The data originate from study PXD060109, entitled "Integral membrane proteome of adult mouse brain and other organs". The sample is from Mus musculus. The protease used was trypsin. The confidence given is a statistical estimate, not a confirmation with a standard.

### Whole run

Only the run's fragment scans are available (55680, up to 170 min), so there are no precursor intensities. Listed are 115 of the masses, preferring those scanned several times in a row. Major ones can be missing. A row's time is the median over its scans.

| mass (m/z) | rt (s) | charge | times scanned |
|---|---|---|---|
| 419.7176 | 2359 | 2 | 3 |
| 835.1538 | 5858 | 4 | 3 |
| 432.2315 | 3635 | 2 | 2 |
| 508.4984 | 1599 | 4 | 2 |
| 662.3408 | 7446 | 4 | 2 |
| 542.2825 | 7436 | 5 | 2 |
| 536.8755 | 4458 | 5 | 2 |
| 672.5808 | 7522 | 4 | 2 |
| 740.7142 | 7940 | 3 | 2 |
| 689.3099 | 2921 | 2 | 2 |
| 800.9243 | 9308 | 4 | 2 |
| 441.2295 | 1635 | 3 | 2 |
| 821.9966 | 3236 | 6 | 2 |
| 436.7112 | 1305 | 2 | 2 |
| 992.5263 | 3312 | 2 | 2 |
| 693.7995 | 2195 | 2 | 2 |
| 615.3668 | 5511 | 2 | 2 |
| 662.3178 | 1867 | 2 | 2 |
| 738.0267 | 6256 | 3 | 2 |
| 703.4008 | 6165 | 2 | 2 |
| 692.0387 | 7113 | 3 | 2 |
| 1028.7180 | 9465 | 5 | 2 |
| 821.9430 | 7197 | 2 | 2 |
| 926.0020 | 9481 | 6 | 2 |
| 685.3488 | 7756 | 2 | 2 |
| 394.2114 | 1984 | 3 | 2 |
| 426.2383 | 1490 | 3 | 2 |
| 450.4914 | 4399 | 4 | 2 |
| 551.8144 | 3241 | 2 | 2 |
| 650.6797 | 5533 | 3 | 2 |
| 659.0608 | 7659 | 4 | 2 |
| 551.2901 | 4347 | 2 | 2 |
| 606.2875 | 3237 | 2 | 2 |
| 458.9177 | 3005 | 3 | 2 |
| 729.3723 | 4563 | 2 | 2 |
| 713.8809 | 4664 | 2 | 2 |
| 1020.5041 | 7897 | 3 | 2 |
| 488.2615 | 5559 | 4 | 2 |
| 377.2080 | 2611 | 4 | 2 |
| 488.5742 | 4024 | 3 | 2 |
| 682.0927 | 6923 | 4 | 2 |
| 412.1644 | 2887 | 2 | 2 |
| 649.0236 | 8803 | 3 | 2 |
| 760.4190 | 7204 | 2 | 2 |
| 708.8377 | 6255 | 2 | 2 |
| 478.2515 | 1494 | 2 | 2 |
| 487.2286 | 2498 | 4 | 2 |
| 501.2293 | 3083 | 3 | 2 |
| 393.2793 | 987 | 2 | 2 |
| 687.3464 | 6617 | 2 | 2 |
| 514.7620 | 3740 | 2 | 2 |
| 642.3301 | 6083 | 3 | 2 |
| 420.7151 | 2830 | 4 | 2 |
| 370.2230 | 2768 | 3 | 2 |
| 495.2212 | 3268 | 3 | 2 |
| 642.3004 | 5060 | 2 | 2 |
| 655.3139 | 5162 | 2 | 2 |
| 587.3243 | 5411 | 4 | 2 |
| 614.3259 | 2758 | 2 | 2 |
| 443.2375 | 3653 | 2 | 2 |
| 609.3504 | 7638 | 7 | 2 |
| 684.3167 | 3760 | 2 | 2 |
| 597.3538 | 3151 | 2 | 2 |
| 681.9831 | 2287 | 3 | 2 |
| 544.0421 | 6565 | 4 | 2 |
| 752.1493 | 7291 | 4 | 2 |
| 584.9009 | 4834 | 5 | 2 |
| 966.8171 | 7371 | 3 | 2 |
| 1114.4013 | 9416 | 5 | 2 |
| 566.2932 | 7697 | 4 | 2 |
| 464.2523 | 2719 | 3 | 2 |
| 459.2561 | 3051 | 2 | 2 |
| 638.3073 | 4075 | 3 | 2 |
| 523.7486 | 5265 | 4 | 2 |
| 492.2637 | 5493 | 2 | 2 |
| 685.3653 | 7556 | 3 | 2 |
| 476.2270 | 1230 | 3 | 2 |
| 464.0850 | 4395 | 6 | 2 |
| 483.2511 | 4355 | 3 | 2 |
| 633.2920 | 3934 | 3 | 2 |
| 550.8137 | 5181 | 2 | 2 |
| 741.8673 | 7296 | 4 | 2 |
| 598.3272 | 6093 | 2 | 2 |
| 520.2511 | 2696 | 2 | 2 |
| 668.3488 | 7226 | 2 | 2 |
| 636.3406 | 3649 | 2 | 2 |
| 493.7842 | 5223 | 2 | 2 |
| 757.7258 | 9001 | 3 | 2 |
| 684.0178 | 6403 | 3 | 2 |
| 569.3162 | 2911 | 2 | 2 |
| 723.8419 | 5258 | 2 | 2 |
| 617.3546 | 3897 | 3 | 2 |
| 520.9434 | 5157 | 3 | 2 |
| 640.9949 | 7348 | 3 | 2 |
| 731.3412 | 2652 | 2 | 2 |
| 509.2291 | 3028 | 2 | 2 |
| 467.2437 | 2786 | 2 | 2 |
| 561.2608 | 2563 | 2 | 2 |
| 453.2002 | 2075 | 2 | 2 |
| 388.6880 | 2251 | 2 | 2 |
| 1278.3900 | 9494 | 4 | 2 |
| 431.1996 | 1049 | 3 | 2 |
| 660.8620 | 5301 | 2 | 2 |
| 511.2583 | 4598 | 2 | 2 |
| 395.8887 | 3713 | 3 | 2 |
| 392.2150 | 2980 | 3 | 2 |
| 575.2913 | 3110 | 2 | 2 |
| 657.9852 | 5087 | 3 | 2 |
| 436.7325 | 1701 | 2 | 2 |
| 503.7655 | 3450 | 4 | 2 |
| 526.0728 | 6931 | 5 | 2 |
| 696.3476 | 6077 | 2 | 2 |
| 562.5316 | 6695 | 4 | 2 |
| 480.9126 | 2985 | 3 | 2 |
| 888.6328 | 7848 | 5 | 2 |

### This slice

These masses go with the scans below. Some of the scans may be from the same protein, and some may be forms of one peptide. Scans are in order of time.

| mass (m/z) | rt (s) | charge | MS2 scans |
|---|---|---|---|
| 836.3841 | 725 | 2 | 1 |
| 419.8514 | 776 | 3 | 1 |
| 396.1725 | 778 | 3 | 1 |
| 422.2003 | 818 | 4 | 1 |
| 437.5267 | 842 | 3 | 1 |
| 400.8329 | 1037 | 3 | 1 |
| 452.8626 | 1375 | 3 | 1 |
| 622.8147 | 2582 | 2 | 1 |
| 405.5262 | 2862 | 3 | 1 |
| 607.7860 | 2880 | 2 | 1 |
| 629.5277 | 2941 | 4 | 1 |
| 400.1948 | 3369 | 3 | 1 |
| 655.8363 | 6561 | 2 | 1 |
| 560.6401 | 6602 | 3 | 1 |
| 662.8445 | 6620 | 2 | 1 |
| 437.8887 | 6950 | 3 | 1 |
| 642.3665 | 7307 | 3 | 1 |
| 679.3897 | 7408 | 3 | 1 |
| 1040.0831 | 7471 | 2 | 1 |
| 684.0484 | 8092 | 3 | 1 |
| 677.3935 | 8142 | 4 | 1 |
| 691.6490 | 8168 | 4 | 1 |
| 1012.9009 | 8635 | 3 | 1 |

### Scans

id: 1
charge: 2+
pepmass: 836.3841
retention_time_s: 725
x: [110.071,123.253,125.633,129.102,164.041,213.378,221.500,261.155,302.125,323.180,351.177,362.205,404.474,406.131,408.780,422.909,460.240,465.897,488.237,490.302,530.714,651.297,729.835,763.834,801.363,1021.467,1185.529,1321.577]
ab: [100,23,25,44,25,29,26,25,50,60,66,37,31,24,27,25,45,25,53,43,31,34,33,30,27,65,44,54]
Match: AAAHHYGAQC[Carbamidomethyl]DKTNK
Assignment confidence: confident
Peak assignments: imm(H) = 110.071 | y1-H2O = 129.102 | y2 = 261.155 | a4 = 323.180 | b4 = 351.177 | y3 = 362.205 | a5 = 460.240 | b5 = 488.237 | y4 = 490.302 | b6 = 651.297 | y12++ = 729.835 | y9 = 1021.467 | y11 = 1321.577

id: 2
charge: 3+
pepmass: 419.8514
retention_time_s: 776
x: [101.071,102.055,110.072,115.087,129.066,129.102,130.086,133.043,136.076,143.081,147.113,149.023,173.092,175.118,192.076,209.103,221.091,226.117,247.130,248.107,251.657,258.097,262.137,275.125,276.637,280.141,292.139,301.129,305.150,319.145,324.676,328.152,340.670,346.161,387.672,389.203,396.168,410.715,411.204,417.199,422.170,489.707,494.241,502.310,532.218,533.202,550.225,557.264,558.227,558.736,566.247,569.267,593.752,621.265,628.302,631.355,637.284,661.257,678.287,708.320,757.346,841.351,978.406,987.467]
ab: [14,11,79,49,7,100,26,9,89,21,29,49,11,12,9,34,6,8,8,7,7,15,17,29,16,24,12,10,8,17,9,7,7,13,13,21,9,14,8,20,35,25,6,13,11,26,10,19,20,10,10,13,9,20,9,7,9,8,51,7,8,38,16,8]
Match: AAHHYGAQC[Carbamidomethyl]DK
Assignment confidence: confident
Peak assignments: imm(Q) = 101.071 | imm(H) = 110.072 | a2 = 115.087 | int GA = 129.066 | y1-H2O = 129.102 | y1-NH3 = 130.086 | imm(C(cam)) = 133.043 | imm(Y) = 136.076 | b2 = 143.081 | y1 = 147.113 | b4++ = 209.103 | int YG = 221.091 | int HH-CO = 247.130 | y2 = 262.137 | int HH = 275.125 | b3 = 280.141 | int HY = 301.129 | b6++ = 319.145 | int AHH = 346.161 | a4 = 389.203 | b4 = 417.199 | y3 = 422.170 | y8++ = 489.707 | y4-H2O = 532.218 | y4-NH3 = 533.202 | y4 = 550.225 | y10++ = 593.752 | y5 = 621.265 | b6 = 637.284 | y6-NH3 = 661.257 | y6 = 678.287 | b7 = 708.320 | y7 = 841.351 | y8 = 978.406

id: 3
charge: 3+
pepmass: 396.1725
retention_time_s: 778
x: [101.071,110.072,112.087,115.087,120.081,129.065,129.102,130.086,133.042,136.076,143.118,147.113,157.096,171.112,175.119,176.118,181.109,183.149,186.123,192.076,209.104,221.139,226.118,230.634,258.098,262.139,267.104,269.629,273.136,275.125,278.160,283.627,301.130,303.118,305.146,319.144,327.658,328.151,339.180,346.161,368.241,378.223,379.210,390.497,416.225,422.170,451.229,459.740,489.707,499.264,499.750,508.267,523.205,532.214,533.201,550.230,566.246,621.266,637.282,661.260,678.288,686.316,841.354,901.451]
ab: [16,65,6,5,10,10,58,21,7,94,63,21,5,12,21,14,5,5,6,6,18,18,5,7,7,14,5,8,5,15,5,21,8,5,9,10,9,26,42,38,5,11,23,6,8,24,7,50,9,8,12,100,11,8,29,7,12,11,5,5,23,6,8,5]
Compared with scan 2, the neutral mass is about 71.04 Da lighter. Recurring here: scan 2's y1, y2, y3, y4, y5, y6, y7 and y8++. Shifted by that mass, divided by the ion's charge: that scan's b3 to 209.104 (b2 here), b4 to 346.161 (b3 here), b6 to 566.246 (b5 here), b6++ to 283.627 (b5++ here), b7 to 637.282 (b6 here).
Match: AHHYGAQC[Carbamidomethyl]DK
Assignment confidence: confident
Peak assignments: imm(Q) = 101.071 | imm(H) = 110.072 | int GA = 129.065 | y1-H2O = 129.102 | y1-NH3 = 130.086 | imm(C(cam)) = 133.042 | imm(Y) = 136.076 | y1 = 147.113 | a2 = 181.109 | b2 = 209.104 | y2 = 262.139 | y4-NH3++ = 267.104 | int HY-CO = 273.136 | int HH = 275.125 | b5++ = 283.627 | int HY = 301.130 | b6++ = 319.144 | b3-H2O = 328.151 | b3 = 346.161 | parent-NH3+++ = 390.497 | y3 = 422.170 | y8++ = 489.707 | y4-H2O = 532.214 | y4-NH3 = 533.201 | y4 = 550.230 | b5 = 566.246 | y5 = 621.266 | b6 = 637.282 | y6-NH3 = 661.260 | y6 = 678.288 | y7 = 841.354

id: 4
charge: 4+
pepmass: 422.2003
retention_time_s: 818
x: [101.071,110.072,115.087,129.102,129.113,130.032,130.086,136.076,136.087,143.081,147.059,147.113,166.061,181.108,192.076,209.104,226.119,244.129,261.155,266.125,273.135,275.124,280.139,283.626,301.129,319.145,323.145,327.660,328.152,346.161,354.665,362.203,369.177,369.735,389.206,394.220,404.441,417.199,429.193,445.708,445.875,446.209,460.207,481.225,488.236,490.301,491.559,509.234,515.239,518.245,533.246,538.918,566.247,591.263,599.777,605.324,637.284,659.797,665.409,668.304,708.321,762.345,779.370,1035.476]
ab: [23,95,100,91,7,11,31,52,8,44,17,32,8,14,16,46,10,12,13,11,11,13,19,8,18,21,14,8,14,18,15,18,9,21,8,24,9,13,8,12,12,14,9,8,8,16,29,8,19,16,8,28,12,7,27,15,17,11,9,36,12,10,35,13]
Relative to scan 1, this peptide measures about 14.02 Da heavier. Recurring here: scan 1's b5, y2, y3 and y4. Shifted by that mass: that scan's y9 to 1035.476.
Match: AAAHHYGAQC[Propionamide]DKTNK
Assignment confidence: leaning
Peak assignments: imm(Q) = 101.071 | imm(H) = 110.072 | a2 = 115.087 | y1-H2O = 129.102 | y1-NH3 = 130.086 | imm(Y) = 136.076 | b2 = 143.081 | y1 = 147.113 | int AH-CO = 181.108 | int AH = 209.104 | y2-NH3 = 244.129 | y2 = 261.155 | int HY-CO = 273.135 | int HH = 275.124 | int AAH = 280.139 | int HY = 301.129 | int AHH = 346.161 | b7++ = 354.665 | y3 = 362.203 | y14++++ = 404.441 | int AAHH = 417.199 | y7-NH3++ = 445.708 | y11+++ = 445.875 | y11+++ iso1 = 446.209 | y8-NH3++ = 481.225 | b5 = 488.236 | y4 = 490.301 | y12+++ = 491.559 | y9-H2O++ = 509.234 | y13+++ = 515.239 | y9++ = 518.245 | y14+++ = 538.918 | y10-NH3++ = 591.263 | y10++ = 599.777 | y5 = 605.324 | y11-NH3++ = 659.797 | y11++ = 668.304 | b7 = 708.321 | y6-NH3 = 762.345 | y9 = 1035.476

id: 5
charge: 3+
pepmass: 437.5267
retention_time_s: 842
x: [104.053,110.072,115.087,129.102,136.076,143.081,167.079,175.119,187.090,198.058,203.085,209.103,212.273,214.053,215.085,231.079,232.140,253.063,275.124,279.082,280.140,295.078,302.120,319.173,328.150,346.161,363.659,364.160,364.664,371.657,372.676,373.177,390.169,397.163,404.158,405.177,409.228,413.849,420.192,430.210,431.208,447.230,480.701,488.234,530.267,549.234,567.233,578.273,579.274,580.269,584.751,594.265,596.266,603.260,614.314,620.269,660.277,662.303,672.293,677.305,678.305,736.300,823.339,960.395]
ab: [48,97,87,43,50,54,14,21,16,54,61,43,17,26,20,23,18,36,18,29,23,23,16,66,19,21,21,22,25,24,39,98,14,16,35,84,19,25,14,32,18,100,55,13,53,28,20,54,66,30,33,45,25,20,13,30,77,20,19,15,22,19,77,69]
Relative to scan 2, this peptide measures about 53.03 Da heavier. Recurring here: that scan's b2. Moved by the same mass, divided by the ion's charge: that scan's y4 to 603.260 (y5 here), y10++ to 620.269 (y11++ here).
Match: AAAHHYGAQC[Carbamidomethyl]D[Dehydrated]K
Assignment confidence: fairly confident
Peak assignments: imm(H) = 110.072 | a2 = 115.087 | y1-H2O = 129.102 | imm(Y) = 136.076 | b2 = 143.081 | int AAH = 280.140 | int AHH = 346.161 | y10+++ = 390.169 | y3 = 404.158 | y11+++ = 413.849 | y8++ = 480.701 | b5 = 488.234 | y9++ = 549.234 | y10++ = 584.751 | y5 = 603.260 | y11++ = 620.269 | y6 = 660.277 | y7 = 823.339 | y8 = 960.395

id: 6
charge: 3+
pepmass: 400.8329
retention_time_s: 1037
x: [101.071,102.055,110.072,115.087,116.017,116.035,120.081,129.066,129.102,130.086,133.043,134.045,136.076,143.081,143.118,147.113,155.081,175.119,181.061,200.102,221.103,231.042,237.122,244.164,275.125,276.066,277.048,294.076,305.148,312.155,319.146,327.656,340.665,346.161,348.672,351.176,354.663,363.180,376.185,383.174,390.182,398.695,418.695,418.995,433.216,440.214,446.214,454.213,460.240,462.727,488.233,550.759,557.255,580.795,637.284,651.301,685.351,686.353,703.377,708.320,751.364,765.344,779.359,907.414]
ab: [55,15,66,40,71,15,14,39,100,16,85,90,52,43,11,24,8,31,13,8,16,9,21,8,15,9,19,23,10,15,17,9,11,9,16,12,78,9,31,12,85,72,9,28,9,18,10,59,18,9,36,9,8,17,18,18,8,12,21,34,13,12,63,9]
Against scan 1, the neutral mass is about 471.28 Da lighter. Shared peaks include scan 1's b4, b5 and b6.
Match: AAAHHYGAQC[Carbamidomethyl]D
Assignment confidence: confident
Peak assignments: imm(Q) = 101.071 | imm(H) = 110.072 | a2 = 115.087 | y1-H2O = 116.035 | int GA = 129.066 | imm(C(cam)) = 133.043 | y1 = 134.045 | imm(Y) = 136.076 | b2 = 143.081 | int AQ = 200.102 | int HH = 275.125 | y2-H2O = 276.066 | y2 = 294.076 | int AHH = 346.161 | b4 = 351.176 | b7++ = 354.663 | b8++ = 390.182 | b9++ = 454.213 | a5 = 460.240 | b5 = 488.233 | b6 = 651.301 | b7 = 708.320 | a8 = 751.364 | b8 = 779.359 | b9 = 907.414

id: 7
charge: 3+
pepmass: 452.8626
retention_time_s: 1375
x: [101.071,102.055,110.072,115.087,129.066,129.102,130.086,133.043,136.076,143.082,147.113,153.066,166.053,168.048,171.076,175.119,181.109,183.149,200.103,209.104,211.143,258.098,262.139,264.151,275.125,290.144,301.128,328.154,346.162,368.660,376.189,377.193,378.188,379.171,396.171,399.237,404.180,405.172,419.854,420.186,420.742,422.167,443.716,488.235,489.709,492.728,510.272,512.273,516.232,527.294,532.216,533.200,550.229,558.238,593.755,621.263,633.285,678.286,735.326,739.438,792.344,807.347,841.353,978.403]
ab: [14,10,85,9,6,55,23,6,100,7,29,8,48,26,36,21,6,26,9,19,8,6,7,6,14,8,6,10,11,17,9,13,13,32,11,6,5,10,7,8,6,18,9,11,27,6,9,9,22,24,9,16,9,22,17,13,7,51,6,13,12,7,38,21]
Against scan 2, this peptide measures about 99.03 Da heavier. Shared peaks include that scan's y3, y4, y5, y6, y7, y8, y8++ and y10++. Shifted by that mass, divided by the ion's charge: that scan's b3 to 379.171 (b4 here), b4 to 516.232 (b5 here), b6++ to 368.660 (b7++ here), b7 to 807.347 (b8 here).
Match: [Formyl]-AAAHHYGAQC[Carbamidomethyl]DK
Assignment confidence: fairly confident
Peak assignments: imm(Q) = 101.071 | imm(H) = 110.072 | int GA = 129.066 | y1-H2O = 129.102 | y1-NH3 = 130.086 | imm(C(cam)) = 133.043 | imm(Y) = 136.076 | a2 = 143.082 | y1 = 147.113 | b2-H2O = 153.066 | b2 = 171.076 | int AH-CO = 181.109 | int AQ = 200.103 | int AH = 209.104 | y2 = 262.139 | int HH = 275.125 | int HY = 301.128 | int AHH = 346.162 | b7++ = 368.660 | b4 = 379.171 | y10+++ = 396.171 | b8++ = 404.180 | y11+++ = 419.854 | int YGAQ = 420.186 | y3 = 422.167 | a5 = 488.235 | y8++ = 489.709 | b5 = 516.232 | y4-H2O = 532.216 | y4-NH3 = 533.200 | y4 = 550.229 | y9++ = 558.238 | y10++ = 593.755 | y5 = 621.263 | y6 = 678.286 | b8 = 807.347 | y7 = 841.353 | y8 = 978.403

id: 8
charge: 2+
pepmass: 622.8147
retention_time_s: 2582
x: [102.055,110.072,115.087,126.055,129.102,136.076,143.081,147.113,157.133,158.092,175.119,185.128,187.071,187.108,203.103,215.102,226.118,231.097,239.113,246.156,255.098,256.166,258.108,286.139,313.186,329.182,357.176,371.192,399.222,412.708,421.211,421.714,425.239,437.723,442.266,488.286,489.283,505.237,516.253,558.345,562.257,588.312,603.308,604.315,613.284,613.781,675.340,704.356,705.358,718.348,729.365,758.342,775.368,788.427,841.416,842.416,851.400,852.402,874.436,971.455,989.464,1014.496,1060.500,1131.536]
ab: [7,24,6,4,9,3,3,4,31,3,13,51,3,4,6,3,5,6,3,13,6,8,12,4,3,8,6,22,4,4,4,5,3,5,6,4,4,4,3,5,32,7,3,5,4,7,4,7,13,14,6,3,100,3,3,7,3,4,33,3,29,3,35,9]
Match: unidentified

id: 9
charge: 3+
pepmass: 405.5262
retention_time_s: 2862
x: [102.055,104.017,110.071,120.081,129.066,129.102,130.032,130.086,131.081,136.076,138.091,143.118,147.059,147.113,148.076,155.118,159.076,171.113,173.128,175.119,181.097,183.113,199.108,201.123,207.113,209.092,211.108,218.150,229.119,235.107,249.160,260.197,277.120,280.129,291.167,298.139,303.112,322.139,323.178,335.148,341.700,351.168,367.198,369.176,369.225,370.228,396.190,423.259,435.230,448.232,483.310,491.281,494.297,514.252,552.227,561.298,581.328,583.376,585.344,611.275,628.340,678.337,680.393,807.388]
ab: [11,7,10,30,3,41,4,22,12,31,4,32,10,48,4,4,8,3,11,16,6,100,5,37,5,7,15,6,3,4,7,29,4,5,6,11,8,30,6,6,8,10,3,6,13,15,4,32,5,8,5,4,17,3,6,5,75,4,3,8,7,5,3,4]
Match: TNKEFM[Oxidation]LC[Carbamidomethyl]R
Assignment confidence: fairly confident
Peak assignments: imm(E) = 102.055 | imm(F) = 120.081 | y1 = 175.119 | y4++ = 298.139 | y2 = 335.148 | y3 = 448.232 | y5-CH4SO = 678.337

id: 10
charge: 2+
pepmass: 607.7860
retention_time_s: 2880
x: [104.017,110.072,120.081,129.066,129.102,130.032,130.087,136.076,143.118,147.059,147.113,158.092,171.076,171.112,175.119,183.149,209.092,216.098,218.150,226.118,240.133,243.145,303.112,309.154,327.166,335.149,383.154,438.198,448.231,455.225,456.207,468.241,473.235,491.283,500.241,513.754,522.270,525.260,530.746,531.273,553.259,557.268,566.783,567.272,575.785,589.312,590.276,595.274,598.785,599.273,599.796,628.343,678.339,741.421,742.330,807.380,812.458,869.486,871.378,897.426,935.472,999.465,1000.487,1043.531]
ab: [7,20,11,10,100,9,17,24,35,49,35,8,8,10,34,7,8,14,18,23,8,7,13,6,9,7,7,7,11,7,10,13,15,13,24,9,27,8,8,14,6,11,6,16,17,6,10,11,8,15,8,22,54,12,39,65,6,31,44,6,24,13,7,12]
The same neutral mass as scan 9, in a different charge state and at about the same time. The peaks in common include scan 9's y1, y2 and y3.
Match: TNKEFM[Oxidation]LC[Carbamidomethyl]R
Assignment confidence: confident
Peak assignments: imm(F) = 120.081 | y1-NH3 = 158.092 | y1 = 175.119 | b2 = 216.098 | b3-NH3 = 327.166 | y2 = 335.149 | y3 = 448.231 | b4-H2O = 455.225 | b4-NH3 = 456.207 | y7-CH4SO++ = 468.241 | b4 = 473.235 | y7++ = 500.241 | y8-CH4SO++ = 525.260 | y4-CH4SO = 531.273 | y8++ = 557.268 | parent-CH4SO++ = 575.785 | y4 = 595.274 | parent-H2O++ = 598.785 | parent-NH3++ = 599.273 | y5-CH4SO = 678.339 | y5 = 742.330 | y6-CH4SO = 807.380 | y6 = 871.378 | y7-CH4SO = 935.472 | y7 = 999.465

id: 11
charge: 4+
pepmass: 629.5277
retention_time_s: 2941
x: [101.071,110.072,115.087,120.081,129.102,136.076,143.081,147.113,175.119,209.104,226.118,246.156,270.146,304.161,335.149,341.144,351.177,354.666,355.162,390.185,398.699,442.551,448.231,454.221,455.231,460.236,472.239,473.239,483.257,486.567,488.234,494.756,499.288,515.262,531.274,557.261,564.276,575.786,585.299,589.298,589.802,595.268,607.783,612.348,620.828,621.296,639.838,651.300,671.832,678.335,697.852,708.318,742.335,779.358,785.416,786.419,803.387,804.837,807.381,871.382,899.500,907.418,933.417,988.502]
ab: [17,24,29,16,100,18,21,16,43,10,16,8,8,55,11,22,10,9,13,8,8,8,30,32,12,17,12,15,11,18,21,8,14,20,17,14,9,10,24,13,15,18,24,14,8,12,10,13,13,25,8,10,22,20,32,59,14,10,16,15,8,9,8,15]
Relative to scan 10, this peptide measures about 1300.52 Da heavier. Shared peaks include that scan's y1, y2, y3, y4, y5, y6 and y8++.
Match: AAAHHYGAQC[Trioxidation]DKTNKEFM[Oxidation]LC[Carbamidomethyl]R
Assignment confidence: fairly confident
Peak assignments: imm(Q) = 101.071 | imm(H) = 110.072 | a2 = 115.087 | imm(F) = 120.081 | imm(Y) = 136.076 | b2 = 143.081 | y1 = 175.119 | y2 = 335.149 | b4 = 351.177 | b7++ = 354.666 | b8++ = 390.185 | y3 = 448.231 | y11+++ = 486.567 | b5 = 488.234 | y8++ = 557.261 | y9-CH4SO++ = 575.786 | y4 = 595.268 | y9++ = 607.783 | y10-CH4SO++ = 639.838 | b6 = 651.300 | y10++ = 671.832 | y5-CH4SO = 678.335 | b7 = 708.318 | y5 = 742.335 | b8 = 779.358 | y12++ = 804.837 | y6-CH4SO = 807.381 | y6 = 871.382 | b9 = 907.418

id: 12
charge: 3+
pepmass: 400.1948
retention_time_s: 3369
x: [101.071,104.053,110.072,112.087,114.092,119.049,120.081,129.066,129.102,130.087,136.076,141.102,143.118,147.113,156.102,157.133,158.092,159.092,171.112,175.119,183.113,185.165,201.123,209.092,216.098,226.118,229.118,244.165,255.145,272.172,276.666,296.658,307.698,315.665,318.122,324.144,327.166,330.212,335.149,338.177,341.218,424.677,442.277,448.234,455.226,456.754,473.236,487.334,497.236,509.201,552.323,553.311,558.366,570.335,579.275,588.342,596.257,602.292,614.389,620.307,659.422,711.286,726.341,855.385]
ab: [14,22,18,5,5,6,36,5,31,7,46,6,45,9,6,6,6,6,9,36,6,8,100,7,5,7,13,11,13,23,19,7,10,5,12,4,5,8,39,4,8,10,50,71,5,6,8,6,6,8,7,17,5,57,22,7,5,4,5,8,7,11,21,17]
Compared with scan 9, the neutral mass is about 15.99 Da lighter. Recurring here: scan 9's y1, y2 and y3.
Match: TNKEFMLC[Carbamidomethyl]R
Assignment confidence: confident
Peak assignments: imm(M) = 104.053 | imm(R-NH3) = 112.087 | imm(F) = 120.081 | y1-NH3 = 158.092 | y1 = 175.119 | b2 = 216.098 | y2-NH3 = 318.122 | b3-NH3 = 327.166 | y2 = 335.149 | y3 = 448.234 | b4-H2O = 455.226 | b4 = 473.236 | y4 = 579.275 | b5-H2O = 602.292 | b5 = 620.307 | y5 = 726.341 | y6 = 855.385

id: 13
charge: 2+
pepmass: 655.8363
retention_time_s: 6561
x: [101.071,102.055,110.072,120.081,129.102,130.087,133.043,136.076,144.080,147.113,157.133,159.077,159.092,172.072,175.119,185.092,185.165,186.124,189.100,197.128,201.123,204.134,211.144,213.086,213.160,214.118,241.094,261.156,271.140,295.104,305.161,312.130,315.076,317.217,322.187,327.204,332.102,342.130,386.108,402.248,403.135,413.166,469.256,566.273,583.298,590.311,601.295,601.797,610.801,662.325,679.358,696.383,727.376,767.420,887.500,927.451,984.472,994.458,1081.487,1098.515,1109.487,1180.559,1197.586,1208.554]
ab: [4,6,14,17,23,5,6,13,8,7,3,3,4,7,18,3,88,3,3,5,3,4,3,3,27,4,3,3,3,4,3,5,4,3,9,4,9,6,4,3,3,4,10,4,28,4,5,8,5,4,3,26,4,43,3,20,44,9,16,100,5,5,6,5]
Match: LVNGC[Carbamidomethyl]ALNFFR
Assignment confidence: confident
Peak assignments: imm(F) = 120.081 | imm(C(cam)) = 133.043 | int NG = 172.072 | y1 = 175.119 | a2 = 185.165 | int VN-CO = 186.124 | b2 = 213.160 | int VN = 214.118 | int VNG = 271.140 | y2-NH3 = 305.161 | y2 = 322.187 | b3 = 327.204 | int NGC[Carbamidomethyl] = 332.102 | y3 = 469.256 | y4-NH3 = 566.273 | y4 = 583.298 | y5-NH3 = 679.358 | y5 = 696.383 | y6 = 767.420 | y7 = 927.451 | y8 = 984.472 | y9-NH3 = 1081.487 | y9 = 1098.515 | y10-NH3 = 1180.559 | y10 = 1197.586

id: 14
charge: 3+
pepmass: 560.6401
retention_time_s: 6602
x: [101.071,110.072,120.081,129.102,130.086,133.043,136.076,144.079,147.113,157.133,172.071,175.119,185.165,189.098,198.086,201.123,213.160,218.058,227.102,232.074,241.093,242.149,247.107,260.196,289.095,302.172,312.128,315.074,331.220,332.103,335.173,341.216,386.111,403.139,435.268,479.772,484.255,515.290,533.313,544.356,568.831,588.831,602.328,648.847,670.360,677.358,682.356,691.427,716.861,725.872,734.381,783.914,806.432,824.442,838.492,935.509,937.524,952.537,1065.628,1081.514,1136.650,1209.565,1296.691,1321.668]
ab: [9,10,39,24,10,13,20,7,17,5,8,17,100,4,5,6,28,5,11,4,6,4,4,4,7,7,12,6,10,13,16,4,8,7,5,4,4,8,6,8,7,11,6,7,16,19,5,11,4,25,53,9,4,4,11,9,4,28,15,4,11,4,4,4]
Relative to scan 13, this peptide measures about 369.24 Da heavier. The peaks in common include scan 13's b2. Moved by the same mass: scan 13's y1 to 544.356 (y4 here), y2 to 691.427 (y5 here), y3 to 838.492 (y6 here), y4 to 952.537 (y7 here), y5 to 1065.628 (y8 here).
Match: LVNGC[Carbamidomethyl]ALNFFRQIK
Assignment confidence: confident
Peak assignments: imm(Q) = 101.071 | imm(F) = 120.081 | y1-H2O = 129.102 | y1-NH3 = 130.086 | imm(C(cam)) = 133.043 | y1 = 147.113 | int NG = 172.071 | a2 = 185.165 | b2 = 213.160 | int GC[Carbamidomethyl] = 218.058 | int C[Carbamidomethyl]A = 232.074 | int QI = 242.149 | y2 = 260.196 | int GC[Carbamidomethyl]A = 289.095 | int NGC[Carbamidomethyl] = 332.103 | int NGC[Carbamidomethyl]A = 403.139 | y8++ = 533.313 | y4 = 544.356 | y9++ = 568.831 | y10++ = 648.847 | y11++ = 677.358 | y5 = 691.427 | y12-NH3++ = 725.872 | y12++ = 734.381 | y13++ = 783.914 | y6 = 838.492 | y7-NH3 = 935.509 | y7 = 952.537 | y8 = 1065.628 | y9 = 1136.650 | y10 = 1296.691

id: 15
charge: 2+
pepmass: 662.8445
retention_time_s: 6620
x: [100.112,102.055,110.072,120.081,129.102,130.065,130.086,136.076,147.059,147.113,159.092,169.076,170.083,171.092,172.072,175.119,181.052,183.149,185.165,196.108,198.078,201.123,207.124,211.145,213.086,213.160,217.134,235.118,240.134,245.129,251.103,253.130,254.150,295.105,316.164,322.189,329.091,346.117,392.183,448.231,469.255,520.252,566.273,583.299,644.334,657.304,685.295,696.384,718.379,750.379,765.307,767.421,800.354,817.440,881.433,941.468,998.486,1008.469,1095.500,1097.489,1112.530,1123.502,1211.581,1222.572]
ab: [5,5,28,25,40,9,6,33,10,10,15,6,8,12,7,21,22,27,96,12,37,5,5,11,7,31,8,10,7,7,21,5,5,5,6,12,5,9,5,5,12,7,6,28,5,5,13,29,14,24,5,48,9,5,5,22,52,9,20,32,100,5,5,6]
Against scan 13, this peptide measures about 14.02 Da heavier. Recurring here: that scan's b2, y1, y2, y3, y4, y5 and y6. Moved by the same mass: scan 13's y7 to 941.468, y8 to 998.486, y9 to 1112.530.
Match: LVNGC[Propionamide]ALNFFR
Assignment confidence: fairly confident
Peak assignments: imm(F) = 120.081 | int NG = 172.072 | y1 = 175.119 | a2 = 185.165 | b2 = 213.160 | y2 = 322.189 | int NGC[Propionamide] = 346.117 | y3 = 469.255 | y4-NH3 = 566.273 | y4 = 583.299 | y5 = 696.384 | y6 = 767.421 | y7 = 941.468 | y8 = 998.486 | y9-NH3 = 1095.500 | y9 = 1112.530

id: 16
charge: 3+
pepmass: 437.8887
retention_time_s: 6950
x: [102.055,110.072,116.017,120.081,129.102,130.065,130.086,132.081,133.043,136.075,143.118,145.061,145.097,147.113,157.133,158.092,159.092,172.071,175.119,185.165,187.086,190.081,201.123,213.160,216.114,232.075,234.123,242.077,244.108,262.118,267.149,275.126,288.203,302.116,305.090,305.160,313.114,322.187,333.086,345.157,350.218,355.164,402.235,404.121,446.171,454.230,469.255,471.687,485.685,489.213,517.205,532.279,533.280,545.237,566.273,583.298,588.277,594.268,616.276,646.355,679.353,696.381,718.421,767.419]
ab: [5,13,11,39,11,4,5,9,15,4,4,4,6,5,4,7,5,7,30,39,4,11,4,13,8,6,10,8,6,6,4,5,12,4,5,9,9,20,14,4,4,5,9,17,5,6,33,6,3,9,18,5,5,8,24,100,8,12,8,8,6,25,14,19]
Against scan 13, the neutral mass is about 0.99 Da heavier. The peaks in common include scan 13's b2, y1, y2, y3, y4, y5 and y6.
Match: LVN[Deamidated]GC[Carbamidomethyl]ALNFFR
Assignment confidence: confident
Peak assignments: imm(F) = 120.081 | imm(C(cam)) = 133.043 | y1-NH3 = 158.092 | y1 = 175.119 | a2 = 185.165 | b2 = 213.160 | int C[Carbamidomethyl]A = 232.075 | int NF-CO = 234.123 | int NF = 262.118 | y2-NH3 = 305.160 | y2 = 322.187 | int N[Deamidated]GC[Carbamidomethyl] = 333.086 | int C[Carbamidomethyl]AL = 345.157 | int N[Deamidated]GC[Carbamidomethyl]A = 404.121 | y3 = 469.255 | b5 = 545.237 | y4-NH3 = 566.273 | y4 = 583.298 | a6 = 588.277 | b6 = 616.276 | y5-NH3 = 679.353 | y5 = 696.381 | y6 = 767.419

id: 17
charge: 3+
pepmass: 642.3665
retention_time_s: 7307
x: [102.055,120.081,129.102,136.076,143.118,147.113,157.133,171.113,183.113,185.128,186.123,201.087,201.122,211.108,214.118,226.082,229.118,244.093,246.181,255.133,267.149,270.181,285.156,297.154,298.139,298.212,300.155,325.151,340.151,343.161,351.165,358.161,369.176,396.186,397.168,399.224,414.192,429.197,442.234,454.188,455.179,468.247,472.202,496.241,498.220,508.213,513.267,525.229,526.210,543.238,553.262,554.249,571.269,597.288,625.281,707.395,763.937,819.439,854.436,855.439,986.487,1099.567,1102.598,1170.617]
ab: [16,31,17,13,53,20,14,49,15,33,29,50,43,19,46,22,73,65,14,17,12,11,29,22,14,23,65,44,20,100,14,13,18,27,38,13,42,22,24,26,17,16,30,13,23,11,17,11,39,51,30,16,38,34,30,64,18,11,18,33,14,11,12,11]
Match: GIVELPTLEELKVEEVK
Assignment confidence: fairly confident
Peak assignments: imm(E) = 102.055 | y1-H2O = 129.102 | a2 = 143.118 | y1 = 147.113 | b2 = 171.113 | y2 = 246.181 | b3 = 270.181 | b4 = 399.224 | y12++ = 707.395 | y13++ = 763.937 | y9 = 1102.598

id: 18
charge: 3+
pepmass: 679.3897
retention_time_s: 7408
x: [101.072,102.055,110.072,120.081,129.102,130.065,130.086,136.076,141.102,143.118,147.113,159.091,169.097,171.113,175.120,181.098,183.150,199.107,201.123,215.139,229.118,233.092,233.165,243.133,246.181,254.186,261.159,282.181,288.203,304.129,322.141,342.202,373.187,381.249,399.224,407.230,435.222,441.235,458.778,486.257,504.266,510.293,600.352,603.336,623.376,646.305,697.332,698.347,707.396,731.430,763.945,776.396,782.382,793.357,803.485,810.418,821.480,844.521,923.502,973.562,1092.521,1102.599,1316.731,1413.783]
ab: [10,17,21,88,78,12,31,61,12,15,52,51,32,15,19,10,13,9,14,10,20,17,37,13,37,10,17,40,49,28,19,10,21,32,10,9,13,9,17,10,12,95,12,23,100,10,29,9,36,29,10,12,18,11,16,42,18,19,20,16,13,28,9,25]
Match: not identified

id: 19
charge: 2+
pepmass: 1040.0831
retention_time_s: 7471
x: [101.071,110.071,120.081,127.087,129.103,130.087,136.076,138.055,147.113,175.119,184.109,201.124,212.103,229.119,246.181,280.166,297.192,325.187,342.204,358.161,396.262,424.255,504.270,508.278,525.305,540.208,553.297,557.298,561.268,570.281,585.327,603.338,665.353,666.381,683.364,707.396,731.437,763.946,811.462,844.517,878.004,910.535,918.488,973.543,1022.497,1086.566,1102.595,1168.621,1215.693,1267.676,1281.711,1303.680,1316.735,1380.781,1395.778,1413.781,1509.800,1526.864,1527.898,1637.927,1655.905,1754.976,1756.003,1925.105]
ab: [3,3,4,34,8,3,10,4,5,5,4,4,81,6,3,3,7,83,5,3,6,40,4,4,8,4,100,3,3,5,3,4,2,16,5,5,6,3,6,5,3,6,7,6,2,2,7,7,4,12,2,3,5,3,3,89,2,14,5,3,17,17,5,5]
Against scan 17, the neutral mass is about 154.07 Da heavier. Recurring here: that scan's y1, y2, y9, y12++ and y13++. Shifted by that mass: scan 17's b2 to 325.187 (b3 here), b3 to 424.255 (b4 here), b4 to 553.297 (b5 here).
Match: [Carbamidomethyl]-PGIVELPTLEELKVEEVK
Assignment confidence: fairly confident
Peak assignments: a1 = 127.087 | y1-H2O = 129.103 | y1-NH3 = 130.087 | y1 = 147.113 | a2 = 184.109 | int VE-CO = 201.124 | b2 = 212.103 | int VE = 229.119 | y2 = 246.181 | a3 = 297.192 | b3 = 325.187 | int IVE = 342.204 | int VEE = 358.161 | a4 = 396.262 | b4 = 424.255 | y4 = 504.270 | a5 = 525.305 | b5 = 553.297 | int PTLEE = 570.281 | y5-H2O = 585.327 | y5 = 603.338 | b6 = 666.381 | int PTLEEL = 683.364 | y12++ = 707.396 | y6 = 731.437 | y13++ = 763.946 | y7 = 844.517 | y15++ = 878.004 | y8 = 973.543 | y9 = 1102.595 | y10 = 1215.693 | y11 = 1316.735 | y12-H2O = 1395.778 | y12 = 1413.781 | y13 = 1526.864 | y14-H2O = 1637.927 | y14 = 1655.905 | y15 = 1754.976 | y17 = 1925.105

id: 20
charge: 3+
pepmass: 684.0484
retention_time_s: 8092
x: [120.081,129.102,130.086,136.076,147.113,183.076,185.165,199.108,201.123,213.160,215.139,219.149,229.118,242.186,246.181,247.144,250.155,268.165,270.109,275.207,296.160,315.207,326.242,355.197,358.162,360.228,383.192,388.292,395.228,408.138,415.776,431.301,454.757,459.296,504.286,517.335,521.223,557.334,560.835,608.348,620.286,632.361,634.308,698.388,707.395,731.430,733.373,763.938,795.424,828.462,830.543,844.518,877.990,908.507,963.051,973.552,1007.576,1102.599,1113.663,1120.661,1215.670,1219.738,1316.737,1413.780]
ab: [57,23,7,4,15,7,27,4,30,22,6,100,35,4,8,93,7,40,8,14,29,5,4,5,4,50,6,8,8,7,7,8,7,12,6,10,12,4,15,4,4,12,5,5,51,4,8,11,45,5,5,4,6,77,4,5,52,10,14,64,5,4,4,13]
Against scan 19, this peptide measures about 29.03 Da lighter. The peaks in common include scan 19's y8, y9, y10, y11, y12, y12++, y13++ and y15++. Moved by the same mass: that scan's b2 to 183.076, b3 to 296.160, b4 to 395.228.
Match: [Formyl]-PGIVELPTLEELKVEEVK
Assignment confidence: leaning
Peak assignments: y1-H2O = 129.102 | y1-NH3 = 130.086 | y1 = 147.113 | b2 = 183.076 | y2 = 246.181 | a3 = 268.165 | b3 = 296.160 | int VEE = 358.162 | b4 = 395.228 | y10++ = 608.348 | y12-H2O++ = 698.388 | y12++ = 707.395 | y6 = 731.430 | y13++ = 763.938 | y14++ = 828.462 | y7 = 844.518 | y15++ = 877.990 | y17++ = 963.051 | y8 = 973.552 | y9 = 1102.599 | y10 = 1215.670 | y11 = 1316.737 | y12 = 1413.780

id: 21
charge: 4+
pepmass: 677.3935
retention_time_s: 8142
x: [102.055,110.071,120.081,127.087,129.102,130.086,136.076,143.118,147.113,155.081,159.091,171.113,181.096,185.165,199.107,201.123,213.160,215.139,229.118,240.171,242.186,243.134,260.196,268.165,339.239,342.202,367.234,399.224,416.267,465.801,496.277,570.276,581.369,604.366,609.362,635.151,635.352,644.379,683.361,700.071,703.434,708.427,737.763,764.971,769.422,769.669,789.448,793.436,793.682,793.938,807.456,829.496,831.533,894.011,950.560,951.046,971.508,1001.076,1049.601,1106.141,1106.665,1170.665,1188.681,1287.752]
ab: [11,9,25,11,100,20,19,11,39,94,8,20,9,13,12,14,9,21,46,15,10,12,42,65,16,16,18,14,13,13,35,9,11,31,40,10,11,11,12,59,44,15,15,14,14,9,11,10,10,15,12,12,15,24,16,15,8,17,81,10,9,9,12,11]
Match: PGIVELPTLEELKVEEVKVSSAVLK
Assignment confidence: confident
Peak assignments: imm(E) = 102.055 | a2 = 127.087 | y1-H2O = 129.102 | y1-NH3 = 130.086 | int GI-CO = 143.118 | y1 = 147.113 | b2 = 155.081 | int GI = 171.113 | int PT-H2O = 181.096 | int IV-CO = 185.165 | int PT = 199.107 | int VE-CO = 201.123 | int IV = 213.160 | int TL = 215.139 | int VE = 229.118 | a3 = 240.171 | y2-H2O = 242.186 | int EL = 243.134 | y2 = 260.196 | b3 = 268.165 | a4 = 339.239 | int IVE = 342.202 | b4 = 367.234 | int GIVE = 399.224 | y8++ = 416.267 | y9++ = 465.801 | b5 = 496.277 | int PTLEE = 570.276 | a6 = 581.369 | y6 = 604.366 | b6 = 609.362 | y12++ = 644.379 | int PTLEEL = 683.361 | y19+++ = 700.071 | y7 = 703.434 | y13++ = 708.427 | y20+++ = 737.763 | y14++ = 764.971 | b8-H2O = 789.448 | b8 = 807.456 | y15++ = 829.496 | y8 = 831.533 | y16++ = 894.011 | y17++ = 950.560 | y18++ = 1001.076 | y20++ = 1106.141 | y21++ = 1170.665 | y11 = 1188.681 | y12 = 1287.752

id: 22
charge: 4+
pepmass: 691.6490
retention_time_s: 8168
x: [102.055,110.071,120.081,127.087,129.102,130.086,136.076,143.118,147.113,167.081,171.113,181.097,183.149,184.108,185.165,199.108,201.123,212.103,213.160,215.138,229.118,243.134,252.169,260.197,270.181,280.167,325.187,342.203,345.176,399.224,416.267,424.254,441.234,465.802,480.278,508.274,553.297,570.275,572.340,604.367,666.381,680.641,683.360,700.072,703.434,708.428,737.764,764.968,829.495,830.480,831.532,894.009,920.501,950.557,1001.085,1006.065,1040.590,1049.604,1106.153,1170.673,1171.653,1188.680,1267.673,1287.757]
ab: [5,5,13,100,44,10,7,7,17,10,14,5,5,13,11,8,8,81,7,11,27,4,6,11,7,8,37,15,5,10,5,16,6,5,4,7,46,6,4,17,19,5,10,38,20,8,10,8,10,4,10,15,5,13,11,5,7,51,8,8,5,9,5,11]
Against scan 21, this peptide measures about 57.02 Da heavier. Shared peaks include that scan's y15++, y16++, y17++, y18++, y19+++, y20++, y20+++ and y21++. Moved by the same mass: that scan's b2 to 212.103, b3 to 325.187, b4 to 424.254, b5 to 553.297, b6 to 666.381.
Match: [Carbamidomethyl]-PGIVELPTLEELKVEEVKVSSAVLK
Assignment confidence: leaning
Peak assignments: imm(E) = 102.055 | a1 = 127.087 | y1-H2O = 129.102 | y1-NH3 = 130.086 | int GI-CO = 143.118 | y1 = 147.113 | int GI = 171.113 | int PT-H2O = 181.097 | a2 = 184.108 | int IV-CO = 185.165 | int PT = 199.108 | int VE-CO = 201.123 | b2 = 212.103 | int IV = 213.160 | int TL = 215.138 | int VE = 229.118 | int EL = 243.134 | y2 = 260.197 | int GIV = 270.181 | b3 = 325.187 | int IVE = 342.203 | int VSSA = 345.176 | int GIVE = 399.224 | y8++ = 416.267 | b4 = 424.254 | int ELPT = 441.234 | y9++ = 465.802 | b5 = 553.297 | int PTLEE = 570.275 | y6 = 604.367 | b6 = 666.381 | int PTLEEL = 683.360 | y19+++ = 700.072 | y7 = 703.434 | y13++ = 708.428 | y20+++ = 737.764 | y14++ = 764.968 | y15++ = 829.495 | y8 = 831.532 | y16++ = 894.009 | y17++ = 950.557 | y18++ = 1001.085 | y19-H2O++ = 1040.590 | y19++ = 1049.604 | y20++ = 1106.153 | y21++ = 1170.673 | y11-NH3 = 1171.653 | y11 = 1188.680 | y12 = 1287.757

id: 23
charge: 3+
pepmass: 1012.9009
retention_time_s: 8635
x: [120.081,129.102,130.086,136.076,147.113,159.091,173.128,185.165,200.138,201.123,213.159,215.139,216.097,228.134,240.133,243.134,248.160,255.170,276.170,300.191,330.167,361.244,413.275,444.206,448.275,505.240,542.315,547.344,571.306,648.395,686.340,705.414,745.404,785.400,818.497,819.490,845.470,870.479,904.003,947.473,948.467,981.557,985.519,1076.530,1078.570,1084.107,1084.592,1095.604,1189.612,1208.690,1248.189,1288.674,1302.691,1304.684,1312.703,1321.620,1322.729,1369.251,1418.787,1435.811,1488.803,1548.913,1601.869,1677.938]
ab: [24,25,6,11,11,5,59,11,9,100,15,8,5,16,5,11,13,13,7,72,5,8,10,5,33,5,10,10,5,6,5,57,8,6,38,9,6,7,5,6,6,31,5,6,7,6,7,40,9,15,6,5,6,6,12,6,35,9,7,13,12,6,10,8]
Match: SLVLETNLDVFKELINLNYIGTVSLTK
Assignment confidence: confident
Peak assignments: imm(F) = 120.081 | y1-H2O = 129.102 | y1-NH3 = 130.086 | imm(Y) = 136.076 | y1 = 147.113 | a2 = 173.128 | int LV-CO = 185.165 | int NL-CO = 200.138 | b2 = 201.123 | int LV = 213.159 | int LT = 215.139 | int TN = 216.097 | int NL = 228.134 | int LE = 243.134 | y2 = 248.160 | int FK = 276.170 | b3 = 300.191 | y3 = 361.244 | b4 = 413.275 | int TNLD = 444.206 | y4 = 448.275 | int NLNY = 505.240 | b5 = 542.315 | y5 = 547.344 | y6 = 648.395 | y7 = 705.414 | y8 = 818.497 | y9 = 981.557 | b9 = 985.519 | y10-NH3 = 1078.570 | y19++ = 1084.107 | b10 = 1084.592 | y10 = 1095.604 | y11 = 1208.690 | y22++ = 1248.189 | y23++ = 1312.703 | y12 = 1322.729 | y24++ = 1369.251 | y25++ = 1418.787 | y13 = 1435.811 | b13 = 1488.803 | y14 = 1548.913 | b14 = 1601.869 | y15 = 1677.938

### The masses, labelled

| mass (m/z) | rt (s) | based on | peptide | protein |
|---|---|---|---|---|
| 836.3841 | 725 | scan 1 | AAAHHYGAQC[Carbamidomethyl]DKTNK | Ndufa8 |
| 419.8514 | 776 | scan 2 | AAHHYGAQC[Carbamidomethyl]DK | Ndufa8 |
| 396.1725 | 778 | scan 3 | AHHYGAQC[Carbamidomethyl]DK | Ndufa8 |
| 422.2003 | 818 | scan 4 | AAAHHYGAQC[Propionamide]DKTNK (uncertain) | Ndufa8, if the peptide is right |
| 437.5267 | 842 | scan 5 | AAAHHYGAQC[Carbamidomethyl]D[Dehydrated]K | Ndufa8 |
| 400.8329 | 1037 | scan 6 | AAAHHYGAQC[Carbamidomethyl]D | Ndufa8 |
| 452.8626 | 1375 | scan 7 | [Formyl]-AAAHHYGAQC[Carbamidomethyl]DK | Ndufa8 |
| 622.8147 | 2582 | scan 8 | unassigned | - |
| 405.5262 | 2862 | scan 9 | TNKEFM[Oxidation]LC[Carbamidomethyl]R | Ndufa8 |
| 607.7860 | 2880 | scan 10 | TNKEFM[Oxidation]LC[Carbamidomethyl]R | Ndufa8 |
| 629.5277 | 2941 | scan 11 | AAAHHYGAQC[Trioxidation]DKTNKEFM[Oxidation]LC[Carbamidomethyl]R | Ndufa8 |
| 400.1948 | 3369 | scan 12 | TNKEFMLC[Carbamidomethyl]R | Ndufa8 |
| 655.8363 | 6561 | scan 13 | LVNGC[Carbamidomethyl]ALNFFR | Ndufa8 |
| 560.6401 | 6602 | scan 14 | LVNGC[Carbamidomethyl]ALNFFRQIK | Ndufa8 |
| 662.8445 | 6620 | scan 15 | LVNGC[Propionamide]ALNFFR | Ndufa8 |
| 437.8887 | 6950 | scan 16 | LVN[Deamidated]GC[Carbamidomethyl]ALNFFR | Ndufa8 |
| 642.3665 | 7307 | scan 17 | GIVELPTLEELKVEEVK | Ndufa8 |
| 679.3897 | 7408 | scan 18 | unassigned | - |
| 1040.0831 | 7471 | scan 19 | [Carbamidomethyl]-PGIVELPTLEELKVEEVK | Ndufa8 |
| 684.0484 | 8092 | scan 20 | [Formyl]-PGIVELPTLEELKVEEVK (uncertain) | Ndufa8, if the peptide is right |
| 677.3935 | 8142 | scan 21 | PGIVELPTLEELKVEEVKVSSAVLK | Ndufa8 |
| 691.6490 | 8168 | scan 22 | [Carbamidomethyl]-PGIVELPTLEELKVEEVKVSSAVLK (uncertain) | Ndufa8, if the peptide is right |
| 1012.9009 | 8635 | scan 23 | SLVLETNLDVFKELINLNYIGTVSLTK | Dhrs7 |

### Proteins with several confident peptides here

- Scans 1, 2, 3, 5, 6, 7, 9, 10, 11, 12, 13, 14, 15, 16, 17, 19 and 21: 12 peptides of NADH dehydrogenase [ubiquinone] 1 alpha subcomplex subunit 8 (Ndufa8, Q9DCJ5). These scans cover residues 2-47 and 62-75 of its 172 residues. Scans 4, 20 and 22 may belong here too.